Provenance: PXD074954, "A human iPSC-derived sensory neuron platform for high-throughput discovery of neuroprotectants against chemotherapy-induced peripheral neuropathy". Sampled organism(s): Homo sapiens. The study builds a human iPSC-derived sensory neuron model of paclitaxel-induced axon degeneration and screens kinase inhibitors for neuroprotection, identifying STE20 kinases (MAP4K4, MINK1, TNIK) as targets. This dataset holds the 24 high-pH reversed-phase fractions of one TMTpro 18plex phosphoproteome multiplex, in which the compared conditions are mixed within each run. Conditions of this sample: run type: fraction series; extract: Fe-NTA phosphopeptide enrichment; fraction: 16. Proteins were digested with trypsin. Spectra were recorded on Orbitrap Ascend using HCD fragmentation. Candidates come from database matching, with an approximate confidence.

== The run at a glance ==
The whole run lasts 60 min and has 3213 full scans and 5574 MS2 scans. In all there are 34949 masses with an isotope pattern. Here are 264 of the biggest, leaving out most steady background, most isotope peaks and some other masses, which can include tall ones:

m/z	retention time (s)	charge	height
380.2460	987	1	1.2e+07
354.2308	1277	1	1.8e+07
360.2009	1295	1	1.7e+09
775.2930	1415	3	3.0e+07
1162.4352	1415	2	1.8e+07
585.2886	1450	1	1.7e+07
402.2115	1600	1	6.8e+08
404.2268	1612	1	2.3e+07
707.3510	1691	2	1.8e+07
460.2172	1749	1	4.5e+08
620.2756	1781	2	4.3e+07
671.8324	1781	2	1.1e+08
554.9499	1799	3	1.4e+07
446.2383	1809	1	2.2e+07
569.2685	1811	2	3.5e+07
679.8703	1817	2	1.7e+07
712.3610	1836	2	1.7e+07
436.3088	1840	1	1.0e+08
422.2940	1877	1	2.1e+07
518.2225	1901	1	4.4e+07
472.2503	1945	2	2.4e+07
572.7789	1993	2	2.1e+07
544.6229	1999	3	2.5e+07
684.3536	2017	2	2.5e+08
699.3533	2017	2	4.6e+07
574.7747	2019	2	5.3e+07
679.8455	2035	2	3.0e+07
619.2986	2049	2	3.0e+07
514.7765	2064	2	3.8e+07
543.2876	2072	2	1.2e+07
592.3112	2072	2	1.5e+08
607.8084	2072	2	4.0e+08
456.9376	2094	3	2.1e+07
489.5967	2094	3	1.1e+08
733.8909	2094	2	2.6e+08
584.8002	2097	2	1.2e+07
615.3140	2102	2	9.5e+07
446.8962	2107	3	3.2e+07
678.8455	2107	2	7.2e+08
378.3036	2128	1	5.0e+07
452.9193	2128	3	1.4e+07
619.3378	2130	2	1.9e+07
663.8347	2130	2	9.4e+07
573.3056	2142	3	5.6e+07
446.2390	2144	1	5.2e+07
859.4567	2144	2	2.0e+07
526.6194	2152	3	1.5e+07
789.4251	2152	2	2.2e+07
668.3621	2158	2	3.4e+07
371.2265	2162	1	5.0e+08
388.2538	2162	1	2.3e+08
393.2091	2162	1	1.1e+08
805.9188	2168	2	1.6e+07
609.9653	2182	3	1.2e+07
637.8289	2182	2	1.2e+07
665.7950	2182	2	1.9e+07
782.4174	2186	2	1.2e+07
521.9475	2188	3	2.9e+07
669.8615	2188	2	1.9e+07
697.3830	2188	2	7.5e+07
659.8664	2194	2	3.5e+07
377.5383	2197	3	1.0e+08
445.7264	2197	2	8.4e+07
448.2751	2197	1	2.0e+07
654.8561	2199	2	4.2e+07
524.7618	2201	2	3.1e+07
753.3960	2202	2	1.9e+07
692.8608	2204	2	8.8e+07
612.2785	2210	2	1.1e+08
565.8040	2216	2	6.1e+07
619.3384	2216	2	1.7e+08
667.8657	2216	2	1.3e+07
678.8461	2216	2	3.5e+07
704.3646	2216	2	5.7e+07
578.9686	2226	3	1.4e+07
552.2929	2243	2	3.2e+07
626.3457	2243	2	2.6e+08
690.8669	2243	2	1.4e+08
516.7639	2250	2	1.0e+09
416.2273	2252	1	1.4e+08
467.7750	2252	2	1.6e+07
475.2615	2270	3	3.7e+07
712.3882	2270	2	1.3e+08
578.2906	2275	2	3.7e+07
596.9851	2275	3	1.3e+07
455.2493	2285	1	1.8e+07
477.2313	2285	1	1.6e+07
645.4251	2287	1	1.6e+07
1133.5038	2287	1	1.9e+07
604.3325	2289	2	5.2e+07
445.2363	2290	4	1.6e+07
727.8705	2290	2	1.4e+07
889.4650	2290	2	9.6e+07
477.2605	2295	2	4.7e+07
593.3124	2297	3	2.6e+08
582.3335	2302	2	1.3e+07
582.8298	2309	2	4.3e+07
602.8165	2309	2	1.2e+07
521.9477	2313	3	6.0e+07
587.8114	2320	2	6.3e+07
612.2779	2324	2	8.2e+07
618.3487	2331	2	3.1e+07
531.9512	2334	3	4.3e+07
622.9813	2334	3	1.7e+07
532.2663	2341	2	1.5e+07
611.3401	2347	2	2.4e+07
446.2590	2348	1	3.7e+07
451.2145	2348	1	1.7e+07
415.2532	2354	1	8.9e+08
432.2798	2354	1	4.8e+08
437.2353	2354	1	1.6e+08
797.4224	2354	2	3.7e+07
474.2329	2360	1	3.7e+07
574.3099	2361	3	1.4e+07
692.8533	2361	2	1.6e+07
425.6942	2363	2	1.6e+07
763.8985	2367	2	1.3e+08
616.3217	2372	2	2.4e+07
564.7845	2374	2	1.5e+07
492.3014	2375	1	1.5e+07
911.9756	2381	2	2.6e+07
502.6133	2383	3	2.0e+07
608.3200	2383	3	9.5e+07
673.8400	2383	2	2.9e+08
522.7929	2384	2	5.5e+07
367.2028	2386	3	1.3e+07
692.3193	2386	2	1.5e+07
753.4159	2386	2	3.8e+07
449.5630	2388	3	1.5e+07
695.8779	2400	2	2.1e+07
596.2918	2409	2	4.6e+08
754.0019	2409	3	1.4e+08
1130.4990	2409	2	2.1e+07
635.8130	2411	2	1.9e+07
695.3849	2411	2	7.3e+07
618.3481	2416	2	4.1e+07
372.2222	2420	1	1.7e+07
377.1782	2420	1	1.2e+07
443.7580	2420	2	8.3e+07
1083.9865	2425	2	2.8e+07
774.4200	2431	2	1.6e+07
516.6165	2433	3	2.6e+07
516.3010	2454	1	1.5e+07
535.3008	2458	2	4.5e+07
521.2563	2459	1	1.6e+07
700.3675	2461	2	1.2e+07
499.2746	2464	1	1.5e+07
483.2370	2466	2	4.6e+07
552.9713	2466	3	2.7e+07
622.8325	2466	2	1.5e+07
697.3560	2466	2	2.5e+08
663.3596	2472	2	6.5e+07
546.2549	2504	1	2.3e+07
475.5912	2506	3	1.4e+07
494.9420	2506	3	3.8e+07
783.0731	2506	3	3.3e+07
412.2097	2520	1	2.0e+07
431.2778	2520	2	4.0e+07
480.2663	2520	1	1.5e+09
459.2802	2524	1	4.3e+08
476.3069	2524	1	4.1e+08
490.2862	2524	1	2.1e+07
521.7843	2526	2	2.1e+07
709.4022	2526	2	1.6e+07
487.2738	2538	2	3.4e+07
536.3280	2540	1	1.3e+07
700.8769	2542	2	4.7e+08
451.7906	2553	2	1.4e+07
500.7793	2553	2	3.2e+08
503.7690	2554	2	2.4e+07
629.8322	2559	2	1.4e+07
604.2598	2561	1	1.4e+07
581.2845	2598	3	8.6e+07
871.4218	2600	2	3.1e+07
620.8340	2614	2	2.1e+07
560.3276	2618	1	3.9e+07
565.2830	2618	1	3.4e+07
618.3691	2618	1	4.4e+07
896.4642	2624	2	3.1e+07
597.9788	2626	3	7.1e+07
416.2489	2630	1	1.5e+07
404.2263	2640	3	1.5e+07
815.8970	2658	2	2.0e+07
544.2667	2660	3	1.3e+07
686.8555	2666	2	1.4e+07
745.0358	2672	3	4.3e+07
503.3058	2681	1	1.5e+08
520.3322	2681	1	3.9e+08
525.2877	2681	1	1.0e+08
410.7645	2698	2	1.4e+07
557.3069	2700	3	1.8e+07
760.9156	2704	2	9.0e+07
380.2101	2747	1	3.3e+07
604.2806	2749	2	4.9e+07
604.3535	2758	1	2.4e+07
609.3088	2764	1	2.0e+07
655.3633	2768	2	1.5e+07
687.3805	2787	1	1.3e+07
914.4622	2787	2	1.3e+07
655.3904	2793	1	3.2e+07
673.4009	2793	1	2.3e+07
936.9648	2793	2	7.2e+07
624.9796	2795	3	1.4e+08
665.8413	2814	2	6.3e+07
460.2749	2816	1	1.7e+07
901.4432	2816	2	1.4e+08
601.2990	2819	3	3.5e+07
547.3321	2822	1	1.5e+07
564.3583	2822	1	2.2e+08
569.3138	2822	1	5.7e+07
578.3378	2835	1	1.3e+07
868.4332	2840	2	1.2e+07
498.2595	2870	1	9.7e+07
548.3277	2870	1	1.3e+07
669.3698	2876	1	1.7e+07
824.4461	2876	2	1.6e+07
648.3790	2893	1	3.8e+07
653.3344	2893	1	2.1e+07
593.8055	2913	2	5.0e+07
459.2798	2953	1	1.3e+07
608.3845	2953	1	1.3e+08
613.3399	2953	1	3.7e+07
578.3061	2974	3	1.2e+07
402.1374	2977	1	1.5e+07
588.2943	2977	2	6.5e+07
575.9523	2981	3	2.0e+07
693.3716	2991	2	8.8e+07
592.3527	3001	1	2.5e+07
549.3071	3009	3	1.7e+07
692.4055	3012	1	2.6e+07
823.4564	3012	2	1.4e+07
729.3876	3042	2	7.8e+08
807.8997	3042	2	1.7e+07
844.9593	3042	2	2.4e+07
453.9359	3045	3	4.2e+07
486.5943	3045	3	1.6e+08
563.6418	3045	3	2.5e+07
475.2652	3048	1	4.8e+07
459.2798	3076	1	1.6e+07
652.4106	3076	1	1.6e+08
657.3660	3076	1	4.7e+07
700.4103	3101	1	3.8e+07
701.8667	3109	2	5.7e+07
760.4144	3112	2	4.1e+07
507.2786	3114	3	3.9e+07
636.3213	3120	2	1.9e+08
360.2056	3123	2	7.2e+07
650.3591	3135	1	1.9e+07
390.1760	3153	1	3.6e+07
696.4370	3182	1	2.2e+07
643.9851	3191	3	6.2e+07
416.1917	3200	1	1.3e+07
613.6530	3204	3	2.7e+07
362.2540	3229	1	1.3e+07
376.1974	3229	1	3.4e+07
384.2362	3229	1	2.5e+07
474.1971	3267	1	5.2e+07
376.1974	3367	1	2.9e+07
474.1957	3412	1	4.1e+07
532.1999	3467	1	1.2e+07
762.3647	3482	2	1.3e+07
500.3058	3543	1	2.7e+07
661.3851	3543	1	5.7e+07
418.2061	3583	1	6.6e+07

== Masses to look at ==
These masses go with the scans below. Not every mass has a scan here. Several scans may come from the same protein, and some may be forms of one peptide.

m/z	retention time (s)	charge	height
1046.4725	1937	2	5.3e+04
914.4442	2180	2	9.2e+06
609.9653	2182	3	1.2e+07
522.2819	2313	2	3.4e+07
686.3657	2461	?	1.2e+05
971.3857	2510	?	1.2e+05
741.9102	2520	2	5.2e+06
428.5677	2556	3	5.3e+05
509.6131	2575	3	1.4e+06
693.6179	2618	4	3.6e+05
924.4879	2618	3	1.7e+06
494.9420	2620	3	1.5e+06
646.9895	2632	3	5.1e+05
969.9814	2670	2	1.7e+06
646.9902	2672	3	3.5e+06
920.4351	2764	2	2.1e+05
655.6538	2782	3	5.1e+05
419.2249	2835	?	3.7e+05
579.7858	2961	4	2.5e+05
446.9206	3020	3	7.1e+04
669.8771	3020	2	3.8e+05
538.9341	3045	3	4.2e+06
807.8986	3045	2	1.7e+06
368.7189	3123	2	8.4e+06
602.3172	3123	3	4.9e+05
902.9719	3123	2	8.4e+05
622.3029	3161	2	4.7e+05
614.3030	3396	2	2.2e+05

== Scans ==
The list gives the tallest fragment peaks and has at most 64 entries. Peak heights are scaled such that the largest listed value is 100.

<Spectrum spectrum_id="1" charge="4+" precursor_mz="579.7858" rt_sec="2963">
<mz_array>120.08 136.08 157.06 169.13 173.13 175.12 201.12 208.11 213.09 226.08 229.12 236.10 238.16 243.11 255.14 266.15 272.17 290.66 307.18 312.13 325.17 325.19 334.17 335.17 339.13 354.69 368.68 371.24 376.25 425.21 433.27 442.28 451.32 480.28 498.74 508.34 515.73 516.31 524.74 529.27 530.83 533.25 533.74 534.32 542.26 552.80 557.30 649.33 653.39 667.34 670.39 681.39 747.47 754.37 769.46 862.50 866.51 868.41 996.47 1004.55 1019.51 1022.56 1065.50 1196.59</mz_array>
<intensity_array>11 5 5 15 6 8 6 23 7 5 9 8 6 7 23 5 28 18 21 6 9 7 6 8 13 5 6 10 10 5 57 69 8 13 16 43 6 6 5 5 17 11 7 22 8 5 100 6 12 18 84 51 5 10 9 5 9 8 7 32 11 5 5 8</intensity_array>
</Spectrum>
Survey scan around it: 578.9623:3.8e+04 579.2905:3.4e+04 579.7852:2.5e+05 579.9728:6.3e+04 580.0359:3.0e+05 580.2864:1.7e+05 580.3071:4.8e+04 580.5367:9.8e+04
Plausible peptides: {"[+304.2071]-AGM[+15.9949]SSNQSISS[+79.9663]PVLDAVPR": "fair", "[+304.2071]-AGM[+15.9949]SSNQSIS[+79.9663]SPVLDAVPR": "speculative"}
The site of the modification is ambiguous.
Ion assignments under the best match: internal-SI-CO (173.13) | y1 (175.12) | internal-SI (201.12) | internal-LD (229.12) | internal-NQ (243.11) | y2-NH3 (255.14) | y2 (272.17) | y3 (371.24) | b1 (376.25) | b2 (433.27) | y4 (442.28) | b3-CH4SO (516.31) | y5 (557.30) | b4-H2O (649.33) | b4 (667.34) | y6 (670.39) | b5 (754.37) | y7 (769.46) | y8 (866.51) | b6 (868.41) | b7 (996.47) | b8-CH4SO (1019.51) | y10-H3PO4 (1022.56) | b8-H2O (1065.50) | b9 (1196.59)

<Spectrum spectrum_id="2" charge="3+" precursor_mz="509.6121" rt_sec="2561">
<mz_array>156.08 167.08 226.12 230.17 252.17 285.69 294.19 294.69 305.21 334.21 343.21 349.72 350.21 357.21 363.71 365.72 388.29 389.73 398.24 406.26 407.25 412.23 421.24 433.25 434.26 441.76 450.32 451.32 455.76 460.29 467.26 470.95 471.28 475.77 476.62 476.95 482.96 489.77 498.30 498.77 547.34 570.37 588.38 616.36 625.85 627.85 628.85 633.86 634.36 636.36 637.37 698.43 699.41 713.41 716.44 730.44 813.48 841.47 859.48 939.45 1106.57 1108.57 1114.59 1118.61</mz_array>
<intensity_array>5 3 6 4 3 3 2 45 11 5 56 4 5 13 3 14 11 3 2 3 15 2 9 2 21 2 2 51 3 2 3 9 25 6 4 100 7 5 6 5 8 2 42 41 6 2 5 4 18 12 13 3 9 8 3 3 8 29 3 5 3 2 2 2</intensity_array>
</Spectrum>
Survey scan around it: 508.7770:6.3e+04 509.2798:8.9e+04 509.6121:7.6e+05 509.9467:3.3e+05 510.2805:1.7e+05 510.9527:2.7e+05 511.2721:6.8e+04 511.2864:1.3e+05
Plausible peptides: {"[+304.2071]-ELS[+79.9663]PQHK[+304.2071]": "firm"}
Ion assignments: internal-PQ (226.12) | y2++ (294.69) | cleaved tag (305.21) | y3-NH3++ (350.21) | a1 (406.26) | y4++ (407.25) | b1 (434.26) | y5-H3PO4++ (441.76) | y1 (451.32) | precursor-H3PO4+++ (476.95) | b6-H3PO4++ (489.77) | y6-H3PO4++ (498.30) | b2 (547.34) | y2-H2O (570.37) | y2 (588.38) | b3-H3PO4 (616.36) | y3-H2O (698.43) | y3-NH3 (699.41) | b4-H3PO4 (713.41) | y3 (716.44) | y4 (813.48) | b5-H3PO4 (841.47) | b5 (939.45)

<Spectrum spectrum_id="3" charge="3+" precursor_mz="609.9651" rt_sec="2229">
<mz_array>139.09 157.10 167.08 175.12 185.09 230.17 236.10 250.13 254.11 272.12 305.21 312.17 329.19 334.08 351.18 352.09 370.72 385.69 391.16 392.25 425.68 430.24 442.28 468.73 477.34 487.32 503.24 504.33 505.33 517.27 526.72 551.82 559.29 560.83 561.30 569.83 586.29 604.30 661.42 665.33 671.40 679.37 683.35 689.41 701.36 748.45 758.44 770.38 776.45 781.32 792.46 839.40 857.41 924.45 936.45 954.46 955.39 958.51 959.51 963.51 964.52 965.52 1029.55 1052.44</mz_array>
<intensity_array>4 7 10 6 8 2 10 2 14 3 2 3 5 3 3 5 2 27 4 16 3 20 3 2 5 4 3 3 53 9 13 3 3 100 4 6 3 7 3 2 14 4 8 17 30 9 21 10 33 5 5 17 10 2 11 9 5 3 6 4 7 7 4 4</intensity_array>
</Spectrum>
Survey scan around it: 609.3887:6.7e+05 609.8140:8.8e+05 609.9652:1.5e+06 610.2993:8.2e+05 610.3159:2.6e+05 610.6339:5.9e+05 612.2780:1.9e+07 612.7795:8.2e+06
Plausible peptides: {"[+304.2071]-SLPSSPSS[+79.9663]PSSPASR": "good"}
Ion assignments: internal-PS-CO (157.10) | internal-PS-H2O (167.08) | y1 (175.12) | internal-PS (185.09) | y5-H2O++ (250.13) | internal-PSS-H2O (254.11) | internal-PSS (272.12) | cleaved tag (305.21) | internal-PSS[+79.9663]-H2O (334.08) | y7++ (351.18) | internal-PSS[+79.9663] (352.09) | y8-H3PO4++ (385.69) | b1 (392.25) | y8-H2O++ (425.68) | y4 (430.24) | a2 (477.34) | b2-H2O (487.32) | b2 (505.33) | y5 (517.27) | y10++ (526.72) | y6-H2O (586.29) | y6 (604.30) | a4 (661.42) | b4-H2O (671.40) | y7-H2O (683.35) | b4 (689.41) | y7 (701.36) | a5 (748.45) | b5-H2O (758.44) | y8-H3PO4 (770.38) | b5 (776.45) | y9-H3PO4 (857.41) | y10-H3PO4 (954.46) | y9 (955.39) | b8-H3PO4 (1029.55) | y10 (1052.44)

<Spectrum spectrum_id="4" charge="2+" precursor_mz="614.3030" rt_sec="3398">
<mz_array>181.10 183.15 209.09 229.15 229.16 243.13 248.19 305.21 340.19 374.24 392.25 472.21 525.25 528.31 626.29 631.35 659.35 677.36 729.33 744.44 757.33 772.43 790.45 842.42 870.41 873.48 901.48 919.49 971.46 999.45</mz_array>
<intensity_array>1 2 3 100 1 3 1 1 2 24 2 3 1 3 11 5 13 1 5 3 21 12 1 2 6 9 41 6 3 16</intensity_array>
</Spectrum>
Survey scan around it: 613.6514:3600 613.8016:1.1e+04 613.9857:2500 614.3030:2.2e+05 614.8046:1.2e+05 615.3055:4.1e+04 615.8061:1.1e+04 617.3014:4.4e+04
Plausible peptides: {"[+304.2071]-S[+79.9663]PGMLEPL": "firm"}
Ion assignments: y2 (229.15) | internal-LE (243.13) | cleaved tag (305.21) | y3-H2O (340.19) | b1 (472.21) | b3-H3PO4 (528.31) | b3 (626.29) | a4 (729.33) | b4 (757.33) | b5-H3PO4 (772.43) | a5 (842.42) | b5 (870.41) | b6-H3PO4 (901.48) | a6 (971.46) | b6 (999.45)

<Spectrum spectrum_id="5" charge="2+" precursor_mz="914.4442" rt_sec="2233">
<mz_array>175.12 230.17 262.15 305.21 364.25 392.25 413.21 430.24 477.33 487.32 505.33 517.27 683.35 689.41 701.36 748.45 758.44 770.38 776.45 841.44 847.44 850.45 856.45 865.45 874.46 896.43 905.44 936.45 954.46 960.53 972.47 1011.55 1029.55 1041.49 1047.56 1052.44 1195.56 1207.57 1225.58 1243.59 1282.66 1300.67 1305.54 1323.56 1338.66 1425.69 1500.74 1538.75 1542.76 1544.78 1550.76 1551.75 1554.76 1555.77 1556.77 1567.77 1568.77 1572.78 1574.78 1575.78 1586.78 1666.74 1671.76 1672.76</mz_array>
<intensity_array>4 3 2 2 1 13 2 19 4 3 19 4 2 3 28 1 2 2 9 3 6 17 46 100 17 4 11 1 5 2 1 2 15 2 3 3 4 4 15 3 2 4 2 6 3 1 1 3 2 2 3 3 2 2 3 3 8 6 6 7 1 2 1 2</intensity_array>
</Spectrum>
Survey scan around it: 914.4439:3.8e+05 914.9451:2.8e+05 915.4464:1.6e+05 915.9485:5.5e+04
The same neutral mass as scan 3, in a different charge state and at about the same time. Recurring here: scan 3's b2, b4, b5, y1, y4, y5, y7 and y10.
Plausible peptides: {"[+304.2071]-SLPSSPSS[+79.9663]PSSPASR": "good", "[+304.2071]-SLPSSPSSPS[+79.9663]SPASR": "speculative"}
The site of the modification is ambiguous.
Ion assignments under the best match: y1 (175.12) | y2 (262.15) | cleaved tag (305.21) | a1 (364.25) | b1 (392.25) | y4-NH3 (413.21) | y4 (430.24) | a2 (477.33) | b2-H2O (487.32) | b2 (505.33) | y5 (517.27) | y7-H2O (683.35) | b4 (689.41) | y7 (701.36) | a5 (748.45) | b5-H2O (758.44) | y8-H3PO4 (770.38) | b5 (776.45) | precursor-H3PO4++ (865.45) | precursor-H2O++ (905.44) | y10-H3PO4 (954.46) | b7 (960.53) | b8-H3PO4 (1029.55) | y11-H3PO4 (1041.49) | y10 (1052.44) | y13-H3PO4 (1225.58) | b11-H3PO4 (1300.67) | y13-H2O (1305.54) | y13 (1323.56) | y14-H3PO4 (1338.66)

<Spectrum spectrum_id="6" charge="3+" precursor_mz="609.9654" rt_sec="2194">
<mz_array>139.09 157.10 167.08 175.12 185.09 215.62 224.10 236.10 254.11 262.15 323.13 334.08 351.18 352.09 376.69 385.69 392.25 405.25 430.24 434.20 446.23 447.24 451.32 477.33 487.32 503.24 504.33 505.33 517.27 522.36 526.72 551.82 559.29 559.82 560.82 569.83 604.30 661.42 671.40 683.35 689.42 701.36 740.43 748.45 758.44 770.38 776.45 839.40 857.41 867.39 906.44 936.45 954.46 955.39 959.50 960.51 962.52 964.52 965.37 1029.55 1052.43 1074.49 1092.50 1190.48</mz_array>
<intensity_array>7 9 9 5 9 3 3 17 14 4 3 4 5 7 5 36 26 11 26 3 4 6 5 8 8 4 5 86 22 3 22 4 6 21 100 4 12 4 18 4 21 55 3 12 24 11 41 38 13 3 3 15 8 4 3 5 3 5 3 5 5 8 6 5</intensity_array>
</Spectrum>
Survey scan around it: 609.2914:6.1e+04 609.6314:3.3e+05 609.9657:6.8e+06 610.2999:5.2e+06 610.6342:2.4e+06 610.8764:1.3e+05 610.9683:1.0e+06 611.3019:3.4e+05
Same neutral mass as scan 5, at another charge. The peaks in common include that scan's b4, b5, y1, y2, y4, y5, y7 and y10.
Plausible peptides: {"[+304.2071]-SLPSSPSS[+79.9663]PSSPASR": "firm"}
Ion assignments: internal-PS-CO (157.10) | internal-PS-H2O (167.08) | y1 (175.12) | internal-PS (185.09) | y4++ (215.62) | y2 (262.15) | internal-PSS[+79.9663]-H2O (334.08) | y7++ (351.18) | internal-PSS[+79.9663] (352.09) | y8-H3PO4++ (385.69) | b1 (392.25) | y4 (430.24) | a2 (477.33) | b2-H2O (487.32) | b2 (505.33) | y5 (517.27) | y10++ (526.72) | y6 (604.30) | a4 (661.42) | b4-H2O (671.40) | y7-H2O (683.35) | b4 (689.42) | y7 (701.36) | a5 (748.45) | b5-H2O (758.44) | y8-H3PO4 (770.38) | b5 (776.45) | y9-H3PO4 (857.41) | y10-H3PO4 (954.46) | y9 (955.39) | b8-H3PO4 (1029.55) | y10 (1052.43)

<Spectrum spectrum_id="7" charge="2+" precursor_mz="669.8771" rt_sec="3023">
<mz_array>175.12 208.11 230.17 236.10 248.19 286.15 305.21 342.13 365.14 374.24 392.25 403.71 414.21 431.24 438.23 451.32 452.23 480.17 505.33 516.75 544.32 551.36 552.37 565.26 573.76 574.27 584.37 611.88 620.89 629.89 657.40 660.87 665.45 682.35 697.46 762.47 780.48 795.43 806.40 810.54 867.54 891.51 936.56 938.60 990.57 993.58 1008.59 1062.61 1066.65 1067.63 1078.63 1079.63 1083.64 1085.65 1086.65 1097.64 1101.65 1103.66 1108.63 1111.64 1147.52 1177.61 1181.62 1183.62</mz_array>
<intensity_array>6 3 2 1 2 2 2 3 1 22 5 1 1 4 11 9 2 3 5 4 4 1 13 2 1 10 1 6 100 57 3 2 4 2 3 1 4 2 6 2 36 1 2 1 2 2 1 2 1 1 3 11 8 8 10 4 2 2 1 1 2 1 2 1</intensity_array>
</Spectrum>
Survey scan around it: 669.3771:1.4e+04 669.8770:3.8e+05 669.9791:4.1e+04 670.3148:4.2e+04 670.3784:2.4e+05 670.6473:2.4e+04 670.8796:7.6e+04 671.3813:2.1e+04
Plausible peptides: {"[+304.2071]-S[+79.9663]PLLLGAQR": "firm"}
Ion assignments: y1 (175.12) | y2-NH3 (286.15) | cleaved tag (305.21) | y4-NH3 (414.21) | y4 (431.24) | y5 (544.32) | b3-H3PO4 (584.37) | precursor-H3PO4++ (620.89) | y6 (657.40) | precursor-H2O++ (660.87) | b3 (682.35) | b4-H3PO4 (697.46) | b4 (795.43) | b5-H3PO4 (810.54) | y8 (867.54) | b7-H3PO4 (938.60)

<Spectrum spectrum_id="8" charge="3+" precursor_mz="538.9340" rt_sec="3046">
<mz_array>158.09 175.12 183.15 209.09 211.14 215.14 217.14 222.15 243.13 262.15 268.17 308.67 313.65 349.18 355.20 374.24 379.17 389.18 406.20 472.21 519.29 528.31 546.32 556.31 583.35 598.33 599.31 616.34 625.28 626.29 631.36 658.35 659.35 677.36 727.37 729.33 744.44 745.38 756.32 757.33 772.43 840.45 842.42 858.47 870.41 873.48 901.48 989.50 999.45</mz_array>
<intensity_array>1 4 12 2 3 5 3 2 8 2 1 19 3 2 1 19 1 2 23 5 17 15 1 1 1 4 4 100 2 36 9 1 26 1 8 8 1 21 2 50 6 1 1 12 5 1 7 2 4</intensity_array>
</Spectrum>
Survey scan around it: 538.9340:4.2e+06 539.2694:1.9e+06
Compared with scan 4, the neutral mass is about 387.19 Da heavier. Shared peaks include scan 4's b1, b3, b4, b5 and b6. Moved by the same mass: that scan's y2 to 616.34 (y6 here).
Plausible peptides: {"[+304.2071]-S[+79.9663]PGMLEPLGSSR": "firm"}
Ion assignments: y1-NH3 (158.09) | y1 (175.12) | internal-PL-CO (183.15) | internal-PL (211.14) | internal-LE-CO (215.14) | internal-LE (243.13) | y2 (262.15) | internal-PLG (268.17) | y6++ (308.67) | y3 (349.18) | internal-PLGS (355.20) | y4-NH3 (389.18) | y4 (406.20) | b1 (472.21) | y5 (519.29) | b3-H3PO4 (528.31) | y6-H2O (598.33) | y6-NH3 (599.31) | y6 (616.34) | b3 (626.29) | b4-H3PO4 (659.35) | y7-H2O (727.37) | a4 (729.33) | y7 (745.38) | b4 (757.33) | b5-H3PO4 (772.43) | y8-H2O (840.45) | a5 (842.42) | y8 (858.47) | b5 (870.41) | b6-H3PO4 (901.48) | y9 (989.50) | b6 (999.45)

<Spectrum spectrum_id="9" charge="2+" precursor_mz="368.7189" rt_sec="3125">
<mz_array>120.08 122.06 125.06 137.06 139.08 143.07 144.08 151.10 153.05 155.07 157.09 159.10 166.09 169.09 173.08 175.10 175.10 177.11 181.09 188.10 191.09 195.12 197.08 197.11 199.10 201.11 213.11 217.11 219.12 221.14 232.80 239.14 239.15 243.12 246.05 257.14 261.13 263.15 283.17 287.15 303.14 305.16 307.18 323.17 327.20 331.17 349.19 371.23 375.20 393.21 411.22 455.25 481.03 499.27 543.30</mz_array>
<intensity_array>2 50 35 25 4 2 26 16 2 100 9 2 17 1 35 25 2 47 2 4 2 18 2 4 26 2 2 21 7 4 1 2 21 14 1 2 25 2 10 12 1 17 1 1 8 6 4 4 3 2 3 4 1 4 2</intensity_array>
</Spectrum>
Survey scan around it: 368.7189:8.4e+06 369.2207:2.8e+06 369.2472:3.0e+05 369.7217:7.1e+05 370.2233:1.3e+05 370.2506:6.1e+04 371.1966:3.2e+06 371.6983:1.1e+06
Plausible peptides: unidentified

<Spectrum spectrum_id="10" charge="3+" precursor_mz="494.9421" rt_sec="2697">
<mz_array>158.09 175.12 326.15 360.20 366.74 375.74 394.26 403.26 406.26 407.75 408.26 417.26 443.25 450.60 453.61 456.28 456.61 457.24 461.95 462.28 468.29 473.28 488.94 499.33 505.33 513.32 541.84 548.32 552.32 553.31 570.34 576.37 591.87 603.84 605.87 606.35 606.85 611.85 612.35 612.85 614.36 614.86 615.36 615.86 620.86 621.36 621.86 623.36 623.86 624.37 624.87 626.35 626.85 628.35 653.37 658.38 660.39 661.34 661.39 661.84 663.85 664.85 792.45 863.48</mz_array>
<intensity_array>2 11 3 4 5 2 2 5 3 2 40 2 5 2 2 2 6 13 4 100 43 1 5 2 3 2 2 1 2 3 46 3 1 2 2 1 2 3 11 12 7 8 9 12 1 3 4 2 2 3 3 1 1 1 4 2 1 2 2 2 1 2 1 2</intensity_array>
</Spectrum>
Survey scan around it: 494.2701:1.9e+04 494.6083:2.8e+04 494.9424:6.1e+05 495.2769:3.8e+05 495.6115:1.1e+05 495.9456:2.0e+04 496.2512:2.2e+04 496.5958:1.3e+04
Plausible peptides: {"[+304.2071]-TVART[+79.9663]PLGQR": "firm"}
Ion assignments: y1-NH3 (158.09) | y1 (175.12) | y3 (360.20) | b4++ (366.74) | b1 (406.26) | b5-H3PO4++ (408.26) | b5++ (457.24) | precursor-H3PO4+++ (462.28) | y4 (473.28) | precursor-H2O+++ (488.94) | b2 (505.33) | b7-H3PO4++ (513.32) | b8-H3PO4++ (541.84) | y5-NH3 (553.31) | y5 (570.34) | b3 (576.37) | b9-H3PO4++ (605.87) | y6-H3PO4 (653.37)

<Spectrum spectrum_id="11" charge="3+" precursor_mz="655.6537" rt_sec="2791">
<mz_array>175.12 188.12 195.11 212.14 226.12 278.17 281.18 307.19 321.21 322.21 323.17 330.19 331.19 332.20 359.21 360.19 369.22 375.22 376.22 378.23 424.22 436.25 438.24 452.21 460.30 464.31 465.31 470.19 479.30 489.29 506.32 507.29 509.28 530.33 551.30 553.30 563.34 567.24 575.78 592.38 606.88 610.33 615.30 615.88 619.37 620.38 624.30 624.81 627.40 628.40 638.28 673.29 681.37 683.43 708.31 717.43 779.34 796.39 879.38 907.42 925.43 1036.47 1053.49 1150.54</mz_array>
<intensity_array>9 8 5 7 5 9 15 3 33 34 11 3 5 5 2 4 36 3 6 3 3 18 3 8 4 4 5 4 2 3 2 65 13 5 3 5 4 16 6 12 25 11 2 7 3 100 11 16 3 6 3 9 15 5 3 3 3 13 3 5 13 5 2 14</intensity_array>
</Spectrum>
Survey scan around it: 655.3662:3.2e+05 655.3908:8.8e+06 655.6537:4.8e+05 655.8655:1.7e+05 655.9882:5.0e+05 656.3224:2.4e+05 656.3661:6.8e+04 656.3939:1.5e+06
Plausible peptides: {"[+304.2071]-MALPPQEDATAS[+79.9663]PPR": "firm"}
Ion assignments: y1 (175.12) | internal-PP (195.11) | internal-PQ (226.12) | internal-PPQ (323.17) | y3 (369.22) | b1 (436.25) | y4-H3PO4 (438.24) | internal-PPQE (452.21) | internal-PQED (470.19) | a2 (479.30) | b2 (507.29) | y5-H3PO4 (509.28) | y10-H2O++ (567.24) | y11-H3PO4++ (575.78) | a3 (592.38) | y6-H3PO4 (610.33) | b3 (620.38) | y12-H3PO4++ (624.30) | y12-H3PO4++ 13C (624.81) | internal-PPQEDA (638.28) | y12++ (673.29) | y7-H3PO4 (681.37) | y6 (708.31) | b4 (717.43) | y7 (779.34) | y8-H3PO4 (796.39) | y9-H3PO4 (925.43) | y10-H3PO4 (1053.49) | y11-H3PO4 (1150.54)

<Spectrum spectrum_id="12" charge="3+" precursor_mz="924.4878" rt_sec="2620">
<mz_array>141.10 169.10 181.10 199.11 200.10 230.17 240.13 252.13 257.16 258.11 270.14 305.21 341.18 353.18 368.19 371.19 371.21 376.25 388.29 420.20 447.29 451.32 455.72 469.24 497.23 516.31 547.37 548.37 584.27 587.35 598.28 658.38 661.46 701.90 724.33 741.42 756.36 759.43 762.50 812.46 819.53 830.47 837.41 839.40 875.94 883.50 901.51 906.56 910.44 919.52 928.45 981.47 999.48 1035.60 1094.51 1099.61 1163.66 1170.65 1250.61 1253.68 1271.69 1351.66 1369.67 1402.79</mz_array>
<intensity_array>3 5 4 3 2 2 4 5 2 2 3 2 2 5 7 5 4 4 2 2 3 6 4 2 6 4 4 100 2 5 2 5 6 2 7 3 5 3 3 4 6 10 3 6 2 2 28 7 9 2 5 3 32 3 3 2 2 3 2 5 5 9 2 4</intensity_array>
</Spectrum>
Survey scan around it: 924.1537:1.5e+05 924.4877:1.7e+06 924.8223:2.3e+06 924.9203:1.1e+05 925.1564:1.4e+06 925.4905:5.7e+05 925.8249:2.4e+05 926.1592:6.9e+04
Plausible peptides: {"[+304.2071]-AAS[+79.9663]AATAAPTATPAAQESGTIPK[+304.2071]": "firm"}
Ion assignments: internal-AP-CO (141.10) | internal-AP (169.10) | internal-PT-H2O (181.10) | internal-PT (199.11) | internal-AQ (200.10) | internal-AAP (240.13) | internal-APT-H2O (252.13) | internal-QE (258.11) | internal-APT (270.14) | cleaved tag (305.21) | internal-TAAP (341.18) | internal-PAAQ (368.19) | internal-PTAT (371.19) | b1 (376.25) | b2 (447.29) | y1 (451.32) | internal-PAAQE (497.23) | b3-H3PO4 (516.31) | y2 (548.37) | internal-PAAQES (584.27) | b4-H3PO4 (587.35) | b5-H3PO4 (658.38) | y3 (661.46) | y11++ (701.90) | b5 (756.36) | b6-H3PO4 (759.43) | y4 (762.50) | y5 (819.53) | b7-H3PO4 (830.47) | b6-H2O (839.40) | b8-H3PO4 (901.51) | y6 (906.56) | b7-H2O (910.44) | b7 (928.45) | b8-H2O (981.47) | b8 (999.48) | y7 (1035.60) | b10-H3PO4 (1099.61) | y8 (1163.66) | b11-H3PO4 (1170.65) | b11-H2O (1250.61) | b12-H3PO4 (1271.69) | b12-H2O (1351.66) | b12 (1369.67) | y11 (1402.79)

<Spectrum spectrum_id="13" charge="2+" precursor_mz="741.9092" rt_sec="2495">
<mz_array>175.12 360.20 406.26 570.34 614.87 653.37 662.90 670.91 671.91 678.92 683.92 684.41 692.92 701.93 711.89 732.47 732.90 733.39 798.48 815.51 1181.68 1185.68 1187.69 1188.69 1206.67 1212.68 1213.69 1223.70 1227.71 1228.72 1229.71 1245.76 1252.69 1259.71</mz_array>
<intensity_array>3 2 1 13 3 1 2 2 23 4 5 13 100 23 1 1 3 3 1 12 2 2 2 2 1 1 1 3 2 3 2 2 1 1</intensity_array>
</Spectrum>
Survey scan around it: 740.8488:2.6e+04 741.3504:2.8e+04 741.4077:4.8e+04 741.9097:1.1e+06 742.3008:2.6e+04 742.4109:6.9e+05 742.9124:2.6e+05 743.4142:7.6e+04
Same neutral mass as scan 10, at another charge, but 3 min earlier. Shared peaks include scan 10's b1, y1, y3 and y5.
Plausible peptides: {"[+304.2071]-TVART[+79.9663]PLGQR": "firm"}
Ion assignments: y1 (175.12) | y3 (360.20) | b1 (406.26) | y5 (570.34) | y6-H3PO4 (653.37) | precursor-H3PO4++ (692.92) | b4 (732.47) | precursor-H2O++ (732.90) | precursor-NH3++ (733.39) | b5-H3PO4 (815.51)

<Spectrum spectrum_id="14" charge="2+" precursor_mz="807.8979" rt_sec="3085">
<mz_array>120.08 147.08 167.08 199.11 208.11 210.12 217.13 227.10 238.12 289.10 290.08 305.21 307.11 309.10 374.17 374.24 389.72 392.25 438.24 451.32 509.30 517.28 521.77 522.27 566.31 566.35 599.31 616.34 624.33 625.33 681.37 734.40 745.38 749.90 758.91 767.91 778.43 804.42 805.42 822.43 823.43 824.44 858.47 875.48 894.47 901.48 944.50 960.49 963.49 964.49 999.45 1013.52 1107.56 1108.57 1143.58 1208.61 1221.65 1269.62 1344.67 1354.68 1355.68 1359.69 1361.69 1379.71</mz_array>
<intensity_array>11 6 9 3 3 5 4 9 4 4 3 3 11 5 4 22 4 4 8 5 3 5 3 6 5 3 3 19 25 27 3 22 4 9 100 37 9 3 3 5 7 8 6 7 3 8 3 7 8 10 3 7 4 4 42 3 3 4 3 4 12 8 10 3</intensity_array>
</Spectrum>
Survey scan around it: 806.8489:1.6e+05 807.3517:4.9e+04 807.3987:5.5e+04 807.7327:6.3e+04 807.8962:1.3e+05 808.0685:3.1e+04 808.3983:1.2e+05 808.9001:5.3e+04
Same neutral mass as scan 8, at another charge. The peaks in common include scan 8's b6, y6, y7 and y8.
Plausible peptides: {"[+304.2071]-S[+79.9663]PGMLEPLGSSR": "good"}
Ion assignments: cleaved tag (305.21) | internal-MLE (374.17) | y6-NH3 (599.31) | y6 (616.34) | y7 (745.38) | precursor-H3PO4++ (758.91) | y8 (858.47) | b6-H3PO4 (901.48) | b6 (999.45) | y11 (1143.58)

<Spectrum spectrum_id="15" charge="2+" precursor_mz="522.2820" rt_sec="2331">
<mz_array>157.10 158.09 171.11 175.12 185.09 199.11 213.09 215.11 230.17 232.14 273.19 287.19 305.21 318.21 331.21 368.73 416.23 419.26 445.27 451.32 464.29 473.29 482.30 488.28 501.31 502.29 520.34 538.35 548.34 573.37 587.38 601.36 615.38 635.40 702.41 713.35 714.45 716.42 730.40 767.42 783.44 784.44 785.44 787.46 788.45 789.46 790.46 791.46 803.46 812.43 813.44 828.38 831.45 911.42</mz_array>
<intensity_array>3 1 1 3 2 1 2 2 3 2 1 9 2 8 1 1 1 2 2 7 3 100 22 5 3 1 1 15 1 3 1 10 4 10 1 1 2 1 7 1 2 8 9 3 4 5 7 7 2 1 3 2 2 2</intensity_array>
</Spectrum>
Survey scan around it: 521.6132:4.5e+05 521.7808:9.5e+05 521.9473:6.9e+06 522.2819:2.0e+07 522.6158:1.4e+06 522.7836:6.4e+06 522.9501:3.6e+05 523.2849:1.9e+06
Plausible peptides: {"[+304.2071]-AS[+79.9663]GLVGR": "good", "[+304.2071]-S[+79.9663]AGLVGR": "speculative"}
The evidence is split between these peptides.
Ion assignments under the best match: internal-VG (157.10) | y1-NH3 (158.09) | internal-GL (171.11) | y1 (175.12) | y2-NH3 (215.11) | y2 (232.14) | cleaved tag (305.21) | y3 (331.21) | b2-H3PO4 (445.27) | precursor-H3PO4++ (473.29) | y5 (501.31) | b3-H3PO4 (502.29) | b4-H3PO4 (615.38) | b4 (713.35) | b5-H3PO4 (714.45) | b5 (812.43)

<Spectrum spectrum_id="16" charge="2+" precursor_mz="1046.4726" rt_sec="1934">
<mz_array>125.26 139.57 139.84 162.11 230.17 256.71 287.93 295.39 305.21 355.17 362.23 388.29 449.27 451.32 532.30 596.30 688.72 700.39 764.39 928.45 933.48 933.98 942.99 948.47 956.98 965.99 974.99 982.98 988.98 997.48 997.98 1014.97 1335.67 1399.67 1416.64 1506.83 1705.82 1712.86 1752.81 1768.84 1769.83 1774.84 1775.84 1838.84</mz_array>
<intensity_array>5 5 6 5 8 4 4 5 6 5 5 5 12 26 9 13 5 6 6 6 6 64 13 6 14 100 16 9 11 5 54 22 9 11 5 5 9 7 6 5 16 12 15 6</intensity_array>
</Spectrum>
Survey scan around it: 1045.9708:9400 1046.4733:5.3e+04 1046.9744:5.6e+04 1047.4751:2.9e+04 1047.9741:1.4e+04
Plausible peptides: {"[+304.2071]-GSM[+15.9949]PAYS[+79.9663]GNNM[+15.9949]DK[+304.2071]": "fair", "[+304.2071]-GSM[+15.9949]PAY[+79.9663]SGNNM[+15.9949]DK[+304.2071]": "speculative"}
The site of the modification is ambiguous.
Ion assignments under the best match: cleaved tag (305.21) | b1 (362.23) | b2 (449.27) | y1 (451.32) | b3-CH4SO (532.30) | b3 (596.30) | b5-CH4SO (700.39) | b5 (764.39) | precursor-H3PO4++ (997.48)

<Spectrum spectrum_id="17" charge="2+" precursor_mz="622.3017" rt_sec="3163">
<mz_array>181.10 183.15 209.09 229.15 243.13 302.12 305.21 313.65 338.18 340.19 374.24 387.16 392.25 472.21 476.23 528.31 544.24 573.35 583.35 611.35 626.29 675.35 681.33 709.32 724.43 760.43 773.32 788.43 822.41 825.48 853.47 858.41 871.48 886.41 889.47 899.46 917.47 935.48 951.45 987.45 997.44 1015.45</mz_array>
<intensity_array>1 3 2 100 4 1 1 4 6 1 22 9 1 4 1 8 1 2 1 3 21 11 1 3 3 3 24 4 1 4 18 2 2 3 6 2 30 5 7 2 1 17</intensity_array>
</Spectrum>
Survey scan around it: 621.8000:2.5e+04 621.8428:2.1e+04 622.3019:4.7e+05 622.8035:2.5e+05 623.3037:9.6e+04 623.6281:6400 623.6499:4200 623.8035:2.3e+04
Compared with scan 4, the neutral mass is about 16.00 Da heavier. Recurring here: that scan's b1, b3 and y2. Shifted by that mass: scan 4's b4 to 773.32, b5 to 886.41, b6 to 1015.45.
Plausible peptides: {"[+304.2071]-S[+79.9663]PGM[+15.9949]LEPL": "firm"}
Ion assignments: y2 (229.15) | internal-LE (243.13) | internal-PGM[+15.9949] (302.12) | cleaved tag (305.21) | y3-H2O (340.19) | b1 (472.21) | b3-H3PO4 (528.31) | internal-PGM[+15.9949]LE (544.24) | b3 (626.29) | b4-CH4SO (709.32) | b4 (773.32) | b5-H3PO4 (788.43) | b5-CH4SO (822.41) | a5 (858.41) | b5 (886.41) | b6-H3PO4 (917.47) | b6-CH4SO (951.45) | a6 (987.45) | b6-H2O (997.44) | b6 (1015.45)

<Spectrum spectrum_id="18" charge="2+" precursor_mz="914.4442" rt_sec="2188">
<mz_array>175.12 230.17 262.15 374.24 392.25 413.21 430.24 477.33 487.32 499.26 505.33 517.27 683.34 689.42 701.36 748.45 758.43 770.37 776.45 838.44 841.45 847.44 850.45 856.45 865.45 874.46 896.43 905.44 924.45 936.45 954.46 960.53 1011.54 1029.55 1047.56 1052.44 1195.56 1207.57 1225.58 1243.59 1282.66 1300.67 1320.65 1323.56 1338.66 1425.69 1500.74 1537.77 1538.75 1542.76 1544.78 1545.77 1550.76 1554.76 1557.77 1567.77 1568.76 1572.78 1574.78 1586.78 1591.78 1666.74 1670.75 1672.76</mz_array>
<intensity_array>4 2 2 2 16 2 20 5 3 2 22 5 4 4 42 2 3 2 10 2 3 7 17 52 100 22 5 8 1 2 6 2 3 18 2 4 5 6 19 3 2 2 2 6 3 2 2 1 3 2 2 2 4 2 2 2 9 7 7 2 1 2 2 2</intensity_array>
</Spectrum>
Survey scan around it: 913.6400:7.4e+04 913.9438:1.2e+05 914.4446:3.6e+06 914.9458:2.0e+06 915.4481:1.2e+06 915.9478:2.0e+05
The same precursor as scan 5. The peaks in common include scan 5's b7, y1, y2, y4, y5, y7, y10 and y13.
Plausible peptides: {"[+304.2071]-SLPSSPSS[+79.9663]PSSPASR": "good", "[+304.2071]-SLPSSPSSPS[+79.9663]SPASR": "speculative"}
The site of the modification is ambiguous.
Ion assignments under the best match: y1 (175.12) | y2 (262.15) | b1 (392.25) | y4-NH3 (413.21) | y4 (430.24) | a2 (477.33) | b2-H2O (487.32) | y5-H2O (499.26) | b2 (505.33) | y5 (517.27) | y7-H2O (683.34) | b4 (689.42) | y7 (701.36) | a5 (748.45) | b5-H2O (758.43) | y8-H3PO4 (770.37) | b5 (776.45) | precursor-H3PO4++ (865.45) | precursor-H2O++ (905.44) | y10-H3PO4 (954.46) | b7 (960.53) | b8-H3PO4 (1029.55) | y10 (1052.44) | y13-H3PO4 (1225.58) | b11-H3PO4 (1300.67) | y13 (1323.56) | y14-H3PO4 (1338.66)

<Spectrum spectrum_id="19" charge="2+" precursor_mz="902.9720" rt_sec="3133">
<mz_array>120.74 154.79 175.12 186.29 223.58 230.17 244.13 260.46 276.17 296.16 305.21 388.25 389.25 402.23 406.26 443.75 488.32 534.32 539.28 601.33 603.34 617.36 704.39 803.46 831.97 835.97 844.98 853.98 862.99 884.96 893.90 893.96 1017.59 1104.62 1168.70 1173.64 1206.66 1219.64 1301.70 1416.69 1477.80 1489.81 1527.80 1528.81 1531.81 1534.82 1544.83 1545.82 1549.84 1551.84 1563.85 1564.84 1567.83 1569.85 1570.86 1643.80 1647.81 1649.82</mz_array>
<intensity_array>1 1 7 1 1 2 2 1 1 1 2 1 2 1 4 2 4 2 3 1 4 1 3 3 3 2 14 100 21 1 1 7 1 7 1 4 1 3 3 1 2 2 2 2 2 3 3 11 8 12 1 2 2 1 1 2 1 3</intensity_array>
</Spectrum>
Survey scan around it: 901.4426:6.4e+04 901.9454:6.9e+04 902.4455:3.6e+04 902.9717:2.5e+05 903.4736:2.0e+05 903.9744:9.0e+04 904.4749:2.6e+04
Plausible peptides: {"[+304.2071]-TQS[+79.9663]SLTVSEVLTR": "firm"}
Ion assignments: y1 (175.12) | y2 (276.17) | cleaved tag (305.21) | y3 (389.25) | y7++ (402.23) | b1 (406.26) | y8-H2O++ (443.75) | y4 (488.32) | b2 (534.32) | b3-H3PO4 (603.34) | y5 (617.36) | y6 (704.39) | y7 (803.46) | precursor-H3PO4++ (853.98) | precursor-H2O++ (893.96) | y9 (1017.59) | y10 (1104.62) | y11-H3PO4 (1173.64) | b9-H3PO4 (1219.64) | y12-H3PO4 (1301.70) | b10 (1416.69)

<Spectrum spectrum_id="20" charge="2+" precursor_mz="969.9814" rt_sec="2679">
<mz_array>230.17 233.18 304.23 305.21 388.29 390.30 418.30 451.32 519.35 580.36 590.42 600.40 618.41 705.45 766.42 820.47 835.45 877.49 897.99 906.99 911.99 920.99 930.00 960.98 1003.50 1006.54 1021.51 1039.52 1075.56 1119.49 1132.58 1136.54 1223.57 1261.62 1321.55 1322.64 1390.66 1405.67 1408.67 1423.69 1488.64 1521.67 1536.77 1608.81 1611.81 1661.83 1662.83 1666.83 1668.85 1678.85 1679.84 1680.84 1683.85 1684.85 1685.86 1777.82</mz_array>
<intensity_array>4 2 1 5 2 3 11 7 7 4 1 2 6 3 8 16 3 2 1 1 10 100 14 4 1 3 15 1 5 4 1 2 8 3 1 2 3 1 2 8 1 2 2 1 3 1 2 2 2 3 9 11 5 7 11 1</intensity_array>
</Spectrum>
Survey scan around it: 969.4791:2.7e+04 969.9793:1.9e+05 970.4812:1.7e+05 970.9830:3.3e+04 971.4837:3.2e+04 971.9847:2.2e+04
Plausible peptides: {"[+304.2071]-LTVSDGES[+79.9663]GEEK[+304.2071]": "firm"}
Ion assignments: cleaved tag (305.21) | a1 (390.30) | b1 (418.30) | y1 (451.32) | b2 (519.35) | y2 (580.36) | a3 (590.42) | b3-H2O (600.40) | b3 (618.41) | b4 (705.45) | y4 (766.42) | b5 (820.47) | y5-H3PO4 (835.45) | b6 (877.49) | precursor-H3PO4++ (920.99) | precursor-H2O++ (960.98) | b7 (1006.54) | y7-H3PO4 (1021.51) | b8-H3PO4 (1075.56) | y7 (1119.49) | b9-H3PO4 (1132.58) | y8-H3PO4 (1136.54) | y9-H3PO4 (1223.57) | b10-H3PO4 (1261.62) | y9 (1321.55) | y10-H3PO4 (1322.64) | b11-H3PO4 (1390.66) | y11-H3PO4 (1423.69) | b11 (1488.64) | y11 (1521.67)

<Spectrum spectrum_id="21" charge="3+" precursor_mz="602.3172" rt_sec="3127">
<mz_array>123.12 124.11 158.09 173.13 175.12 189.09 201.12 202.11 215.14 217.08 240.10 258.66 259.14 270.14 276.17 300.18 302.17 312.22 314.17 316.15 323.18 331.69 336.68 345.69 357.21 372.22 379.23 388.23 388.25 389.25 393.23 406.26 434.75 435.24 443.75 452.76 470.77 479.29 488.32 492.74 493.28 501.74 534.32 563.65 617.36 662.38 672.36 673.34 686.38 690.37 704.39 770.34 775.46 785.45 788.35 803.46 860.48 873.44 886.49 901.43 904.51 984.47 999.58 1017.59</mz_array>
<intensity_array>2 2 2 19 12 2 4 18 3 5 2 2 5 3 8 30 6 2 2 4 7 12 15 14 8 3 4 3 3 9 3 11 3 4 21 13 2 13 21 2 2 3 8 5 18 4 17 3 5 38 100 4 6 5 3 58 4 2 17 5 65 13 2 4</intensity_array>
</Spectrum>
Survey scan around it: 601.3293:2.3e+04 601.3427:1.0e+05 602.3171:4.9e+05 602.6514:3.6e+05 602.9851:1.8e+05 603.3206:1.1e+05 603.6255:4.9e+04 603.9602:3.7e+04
The same neutral mass as scan 19, in a different charge state and at about the same time. The peaks in common include that scan's y1, y2, y3, y4, y5, y6, y7 and y9.
Plausible peptides: {"[+304.2071]-TQS[+79.9663]SLTVSEVLTR": "good"}
Ion assignments: y1-NH3 (158.09) | internal-SL-CO (173.13) | y1 (175.12) | internal-SE-CO (189.09) | internal-SL (201.12) | internal-LT (215.14) | internal-SE (217.08) | y2-NH3 (259.14) | y2 (276.17) | y5-H2O++ (300.18) | internal-VSE (316.15) | y3-NH3 (372.22) | y3 (389.25) | y7-H2O++ (393.23) | b1 (406.26) | y8-H2O++ (443.75) | y8++ (452.76) | y4 (488.32) | b2 (534.32) | y5 (617.36) | y6-H2O (686.38) | b4-H3PO4 (690.37) | y6 (704.39) | b4-H2O (770.34) | y7-H2O (785.45) | b4 (788.35) | y7 (803.46) | a5 (873.44) | y8-H2O (886.49) | b5 (901.43) | y8 (904.51) | b6-H2O (984.47) | y9-H2O (999.58) | y9 (1017.59)

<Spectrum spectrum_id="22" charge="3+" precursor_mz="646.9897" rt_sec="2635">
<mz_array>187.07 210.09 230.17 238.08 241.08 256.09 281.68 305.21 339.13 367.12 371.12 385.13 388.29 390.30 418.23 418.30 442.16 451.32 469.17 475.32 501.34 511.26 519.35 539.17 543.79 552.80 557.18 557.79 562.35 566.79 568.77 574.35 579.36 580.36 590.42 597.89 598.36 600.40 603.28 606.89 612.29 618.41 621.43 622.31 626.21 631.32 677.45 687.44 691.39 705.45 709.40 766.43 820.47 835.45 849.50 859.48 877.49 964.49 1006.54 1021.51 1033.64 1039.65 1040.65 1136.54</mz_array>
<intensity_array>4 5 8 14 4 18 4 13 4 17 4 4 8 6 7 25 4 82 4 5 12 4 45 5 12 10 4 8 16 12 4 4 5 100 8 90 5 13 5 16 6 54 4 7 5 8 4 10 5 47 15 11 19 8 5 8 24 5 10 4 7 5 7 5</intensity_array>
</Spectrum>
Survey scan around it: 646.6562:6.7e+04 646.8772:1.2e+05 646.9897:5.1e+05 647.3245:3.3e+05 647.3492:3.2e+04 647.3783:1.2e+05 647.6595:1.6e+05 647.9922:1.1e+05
Same neutral mass as scan 20, in a different charge state. Recurring here: scan 20's b3, b4, b5, b6, b7, y1, y2 and y4.
Plausible peptides: {"[+304.2071]-LTVSDGES[+79.9663]GEEK[+304.2071]": "firm"}
Ion assignments: internal-GE (187.07) | y2-H2O++ (281.68) | cleaved tag (305.21) | a1 (390.30) | y5-H3PO4++ (418.23) | b1 (418.30) | y1 (451.32) | b2-H2O (501.34) | y7-H3PO4++ (511.26) | b2 (519.35) | y2-H2O (562.35) | y8-H3PO4++ (568.77) | y2 (580.36) | a3 (590.42) | b3-H2O (600.40) | y9-H3PO4++ (612.29) | b3 (618.41) | a4 (677.45) | b4-H2O (687.44) | y3-H2O (691.39) | b4 (705.45) | y3 (709.40) | y4 (766.43) | b5 (820.47) | y5-H3PO4 (835.45) | a6 (849.50) | b6-H2O (859.48) | b6 (877.49) | y6-H3PO4 (964.49) | b7 (1006.54) | y7-H3PO4 (1021.51) | y8-H3PO4 (1136.54)

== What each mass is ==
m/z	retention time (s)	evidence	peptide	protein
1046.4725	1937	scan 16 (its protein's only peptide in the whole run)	[+304.2071]-GSM[+15.9949]PAYS[+79.9663]GNNM[+15.9949]DK[+304.2071] (site uncertain)	CYBRD1 (rests on one peptide)
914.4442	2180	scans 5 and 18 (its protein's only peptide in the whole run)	[+304.2071]-SLPSSPSS[+79.9663]PSSPASR (site uncertain)	SNCAIP (rests on one peptide)
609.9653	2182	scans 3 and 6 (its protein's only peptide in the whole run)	[+304.2071]-SLPSSPSS[+79.9663]PSSPASR	SNCAIP (rests on one peptide)
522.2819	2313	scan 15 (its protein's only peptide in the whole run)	[+304.2071]-AS[+79.9663]GLVGR	SUN2 (rests on one peptide)
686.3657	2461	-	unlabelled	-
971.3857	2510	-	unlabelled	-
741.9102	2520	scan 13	[+304.2071]-TVART[+79.9663]PLGQR	SRRM2
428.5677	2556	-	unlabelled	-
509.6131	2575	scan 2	[+304.2071]-ELS[+79.9663]PQHK[+304.2071]	LUZP1
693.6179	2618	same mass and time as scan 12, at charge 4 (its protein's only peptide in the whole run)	[+304.2071]-AAS[+79.9663]AATAAPTATPAAQESGTIPK[+304.2071]	AGPS (rests on one peptide)
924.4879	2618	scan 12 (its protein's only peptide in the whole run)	[+304.2071]-AAS[+79.9663]AATAAPTATPAAQESGTIPK[+304.2071]	AGPS (rests on one peptide)
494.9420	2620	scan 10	[+304.2071]-TVART[+79.9663]PLGQR	SRRM2
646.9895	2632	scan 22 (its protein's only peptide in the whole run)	[+304.2071]-LTVSDGES[+79.9663]GEEK[+304.2071]	ATRX (rests on one peptide)
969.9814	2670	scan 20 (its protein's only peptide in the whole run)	[+304.2071]-LTVSDGES[+79.9663]GEEK[+304.2071]	ATRX (rests on one peptide)
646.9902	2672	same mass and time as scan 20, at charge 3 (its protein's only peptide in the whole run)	[+304.2071]-LTVSDGES[+79.9663]GEEK[+304.2071]	ATRX (rests on one peptide)
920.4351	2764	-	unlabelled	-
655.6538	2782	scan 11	[+304.2071]-MALPPQEDATAS[+79.9663]PPR	SRRM2
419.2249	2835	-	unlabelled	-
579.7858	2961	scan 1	[+304.2071]-AGM[+15.9949]SSNQSISS[+79.9663]PVLDAVPR (site uncertain)	SRRM2
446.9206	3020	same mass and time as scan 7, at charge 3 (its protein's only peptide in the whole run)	[+304.2071]-S[+79.9663]PLLLGAQR	ARHGEF26 (rests on one peptide)
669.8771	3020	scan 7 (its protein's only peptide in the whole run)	[+304.2071]-S[+79.9663]PLLLGAQR	ARHGEF26 (rests on one peptide)
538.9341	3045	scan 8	[+304.2071]-S[+79.9663]PGMLEPLGSSR	SRRM2
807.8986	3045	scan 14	[+304.2071]-S[+79.9663]PGMLEPLGSSR	SRRM2
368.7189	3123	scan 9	unlabelled	-
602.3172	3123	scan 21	[+304.2071]-TQS[+79.9663]SLTVSEVLTR	LUZP1
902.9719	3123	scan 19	[+304.2071]-TQS[+79.9663]SLTVSEVLTR	LUZP1
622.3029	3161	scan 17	[+304.2071]-S[+79.9663]PGM[+15.9949]LEPL	SRRM2
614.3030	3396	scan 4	[+304.2071]-S[+79.9663]PGMLEPL	SRRM2

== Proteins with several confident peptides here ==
- Scans 1, 4, 8, 10, 11, 13, 14 and 17: 5 peptides of Serine/arginine repetitive matrix protein 2 (SRRM2, Q9UQ35). These scans cover residues 1168-1182, 1394-1412, 1527-1536 and 2132-2143 of its 2752 residues.
- Scans 2, 19 and 21: 2 peptides of Leucine zipper protein 1 (LUZP1, Q86V48). These scans cover residues 392-398 and 993-1005 of its 1076 residues.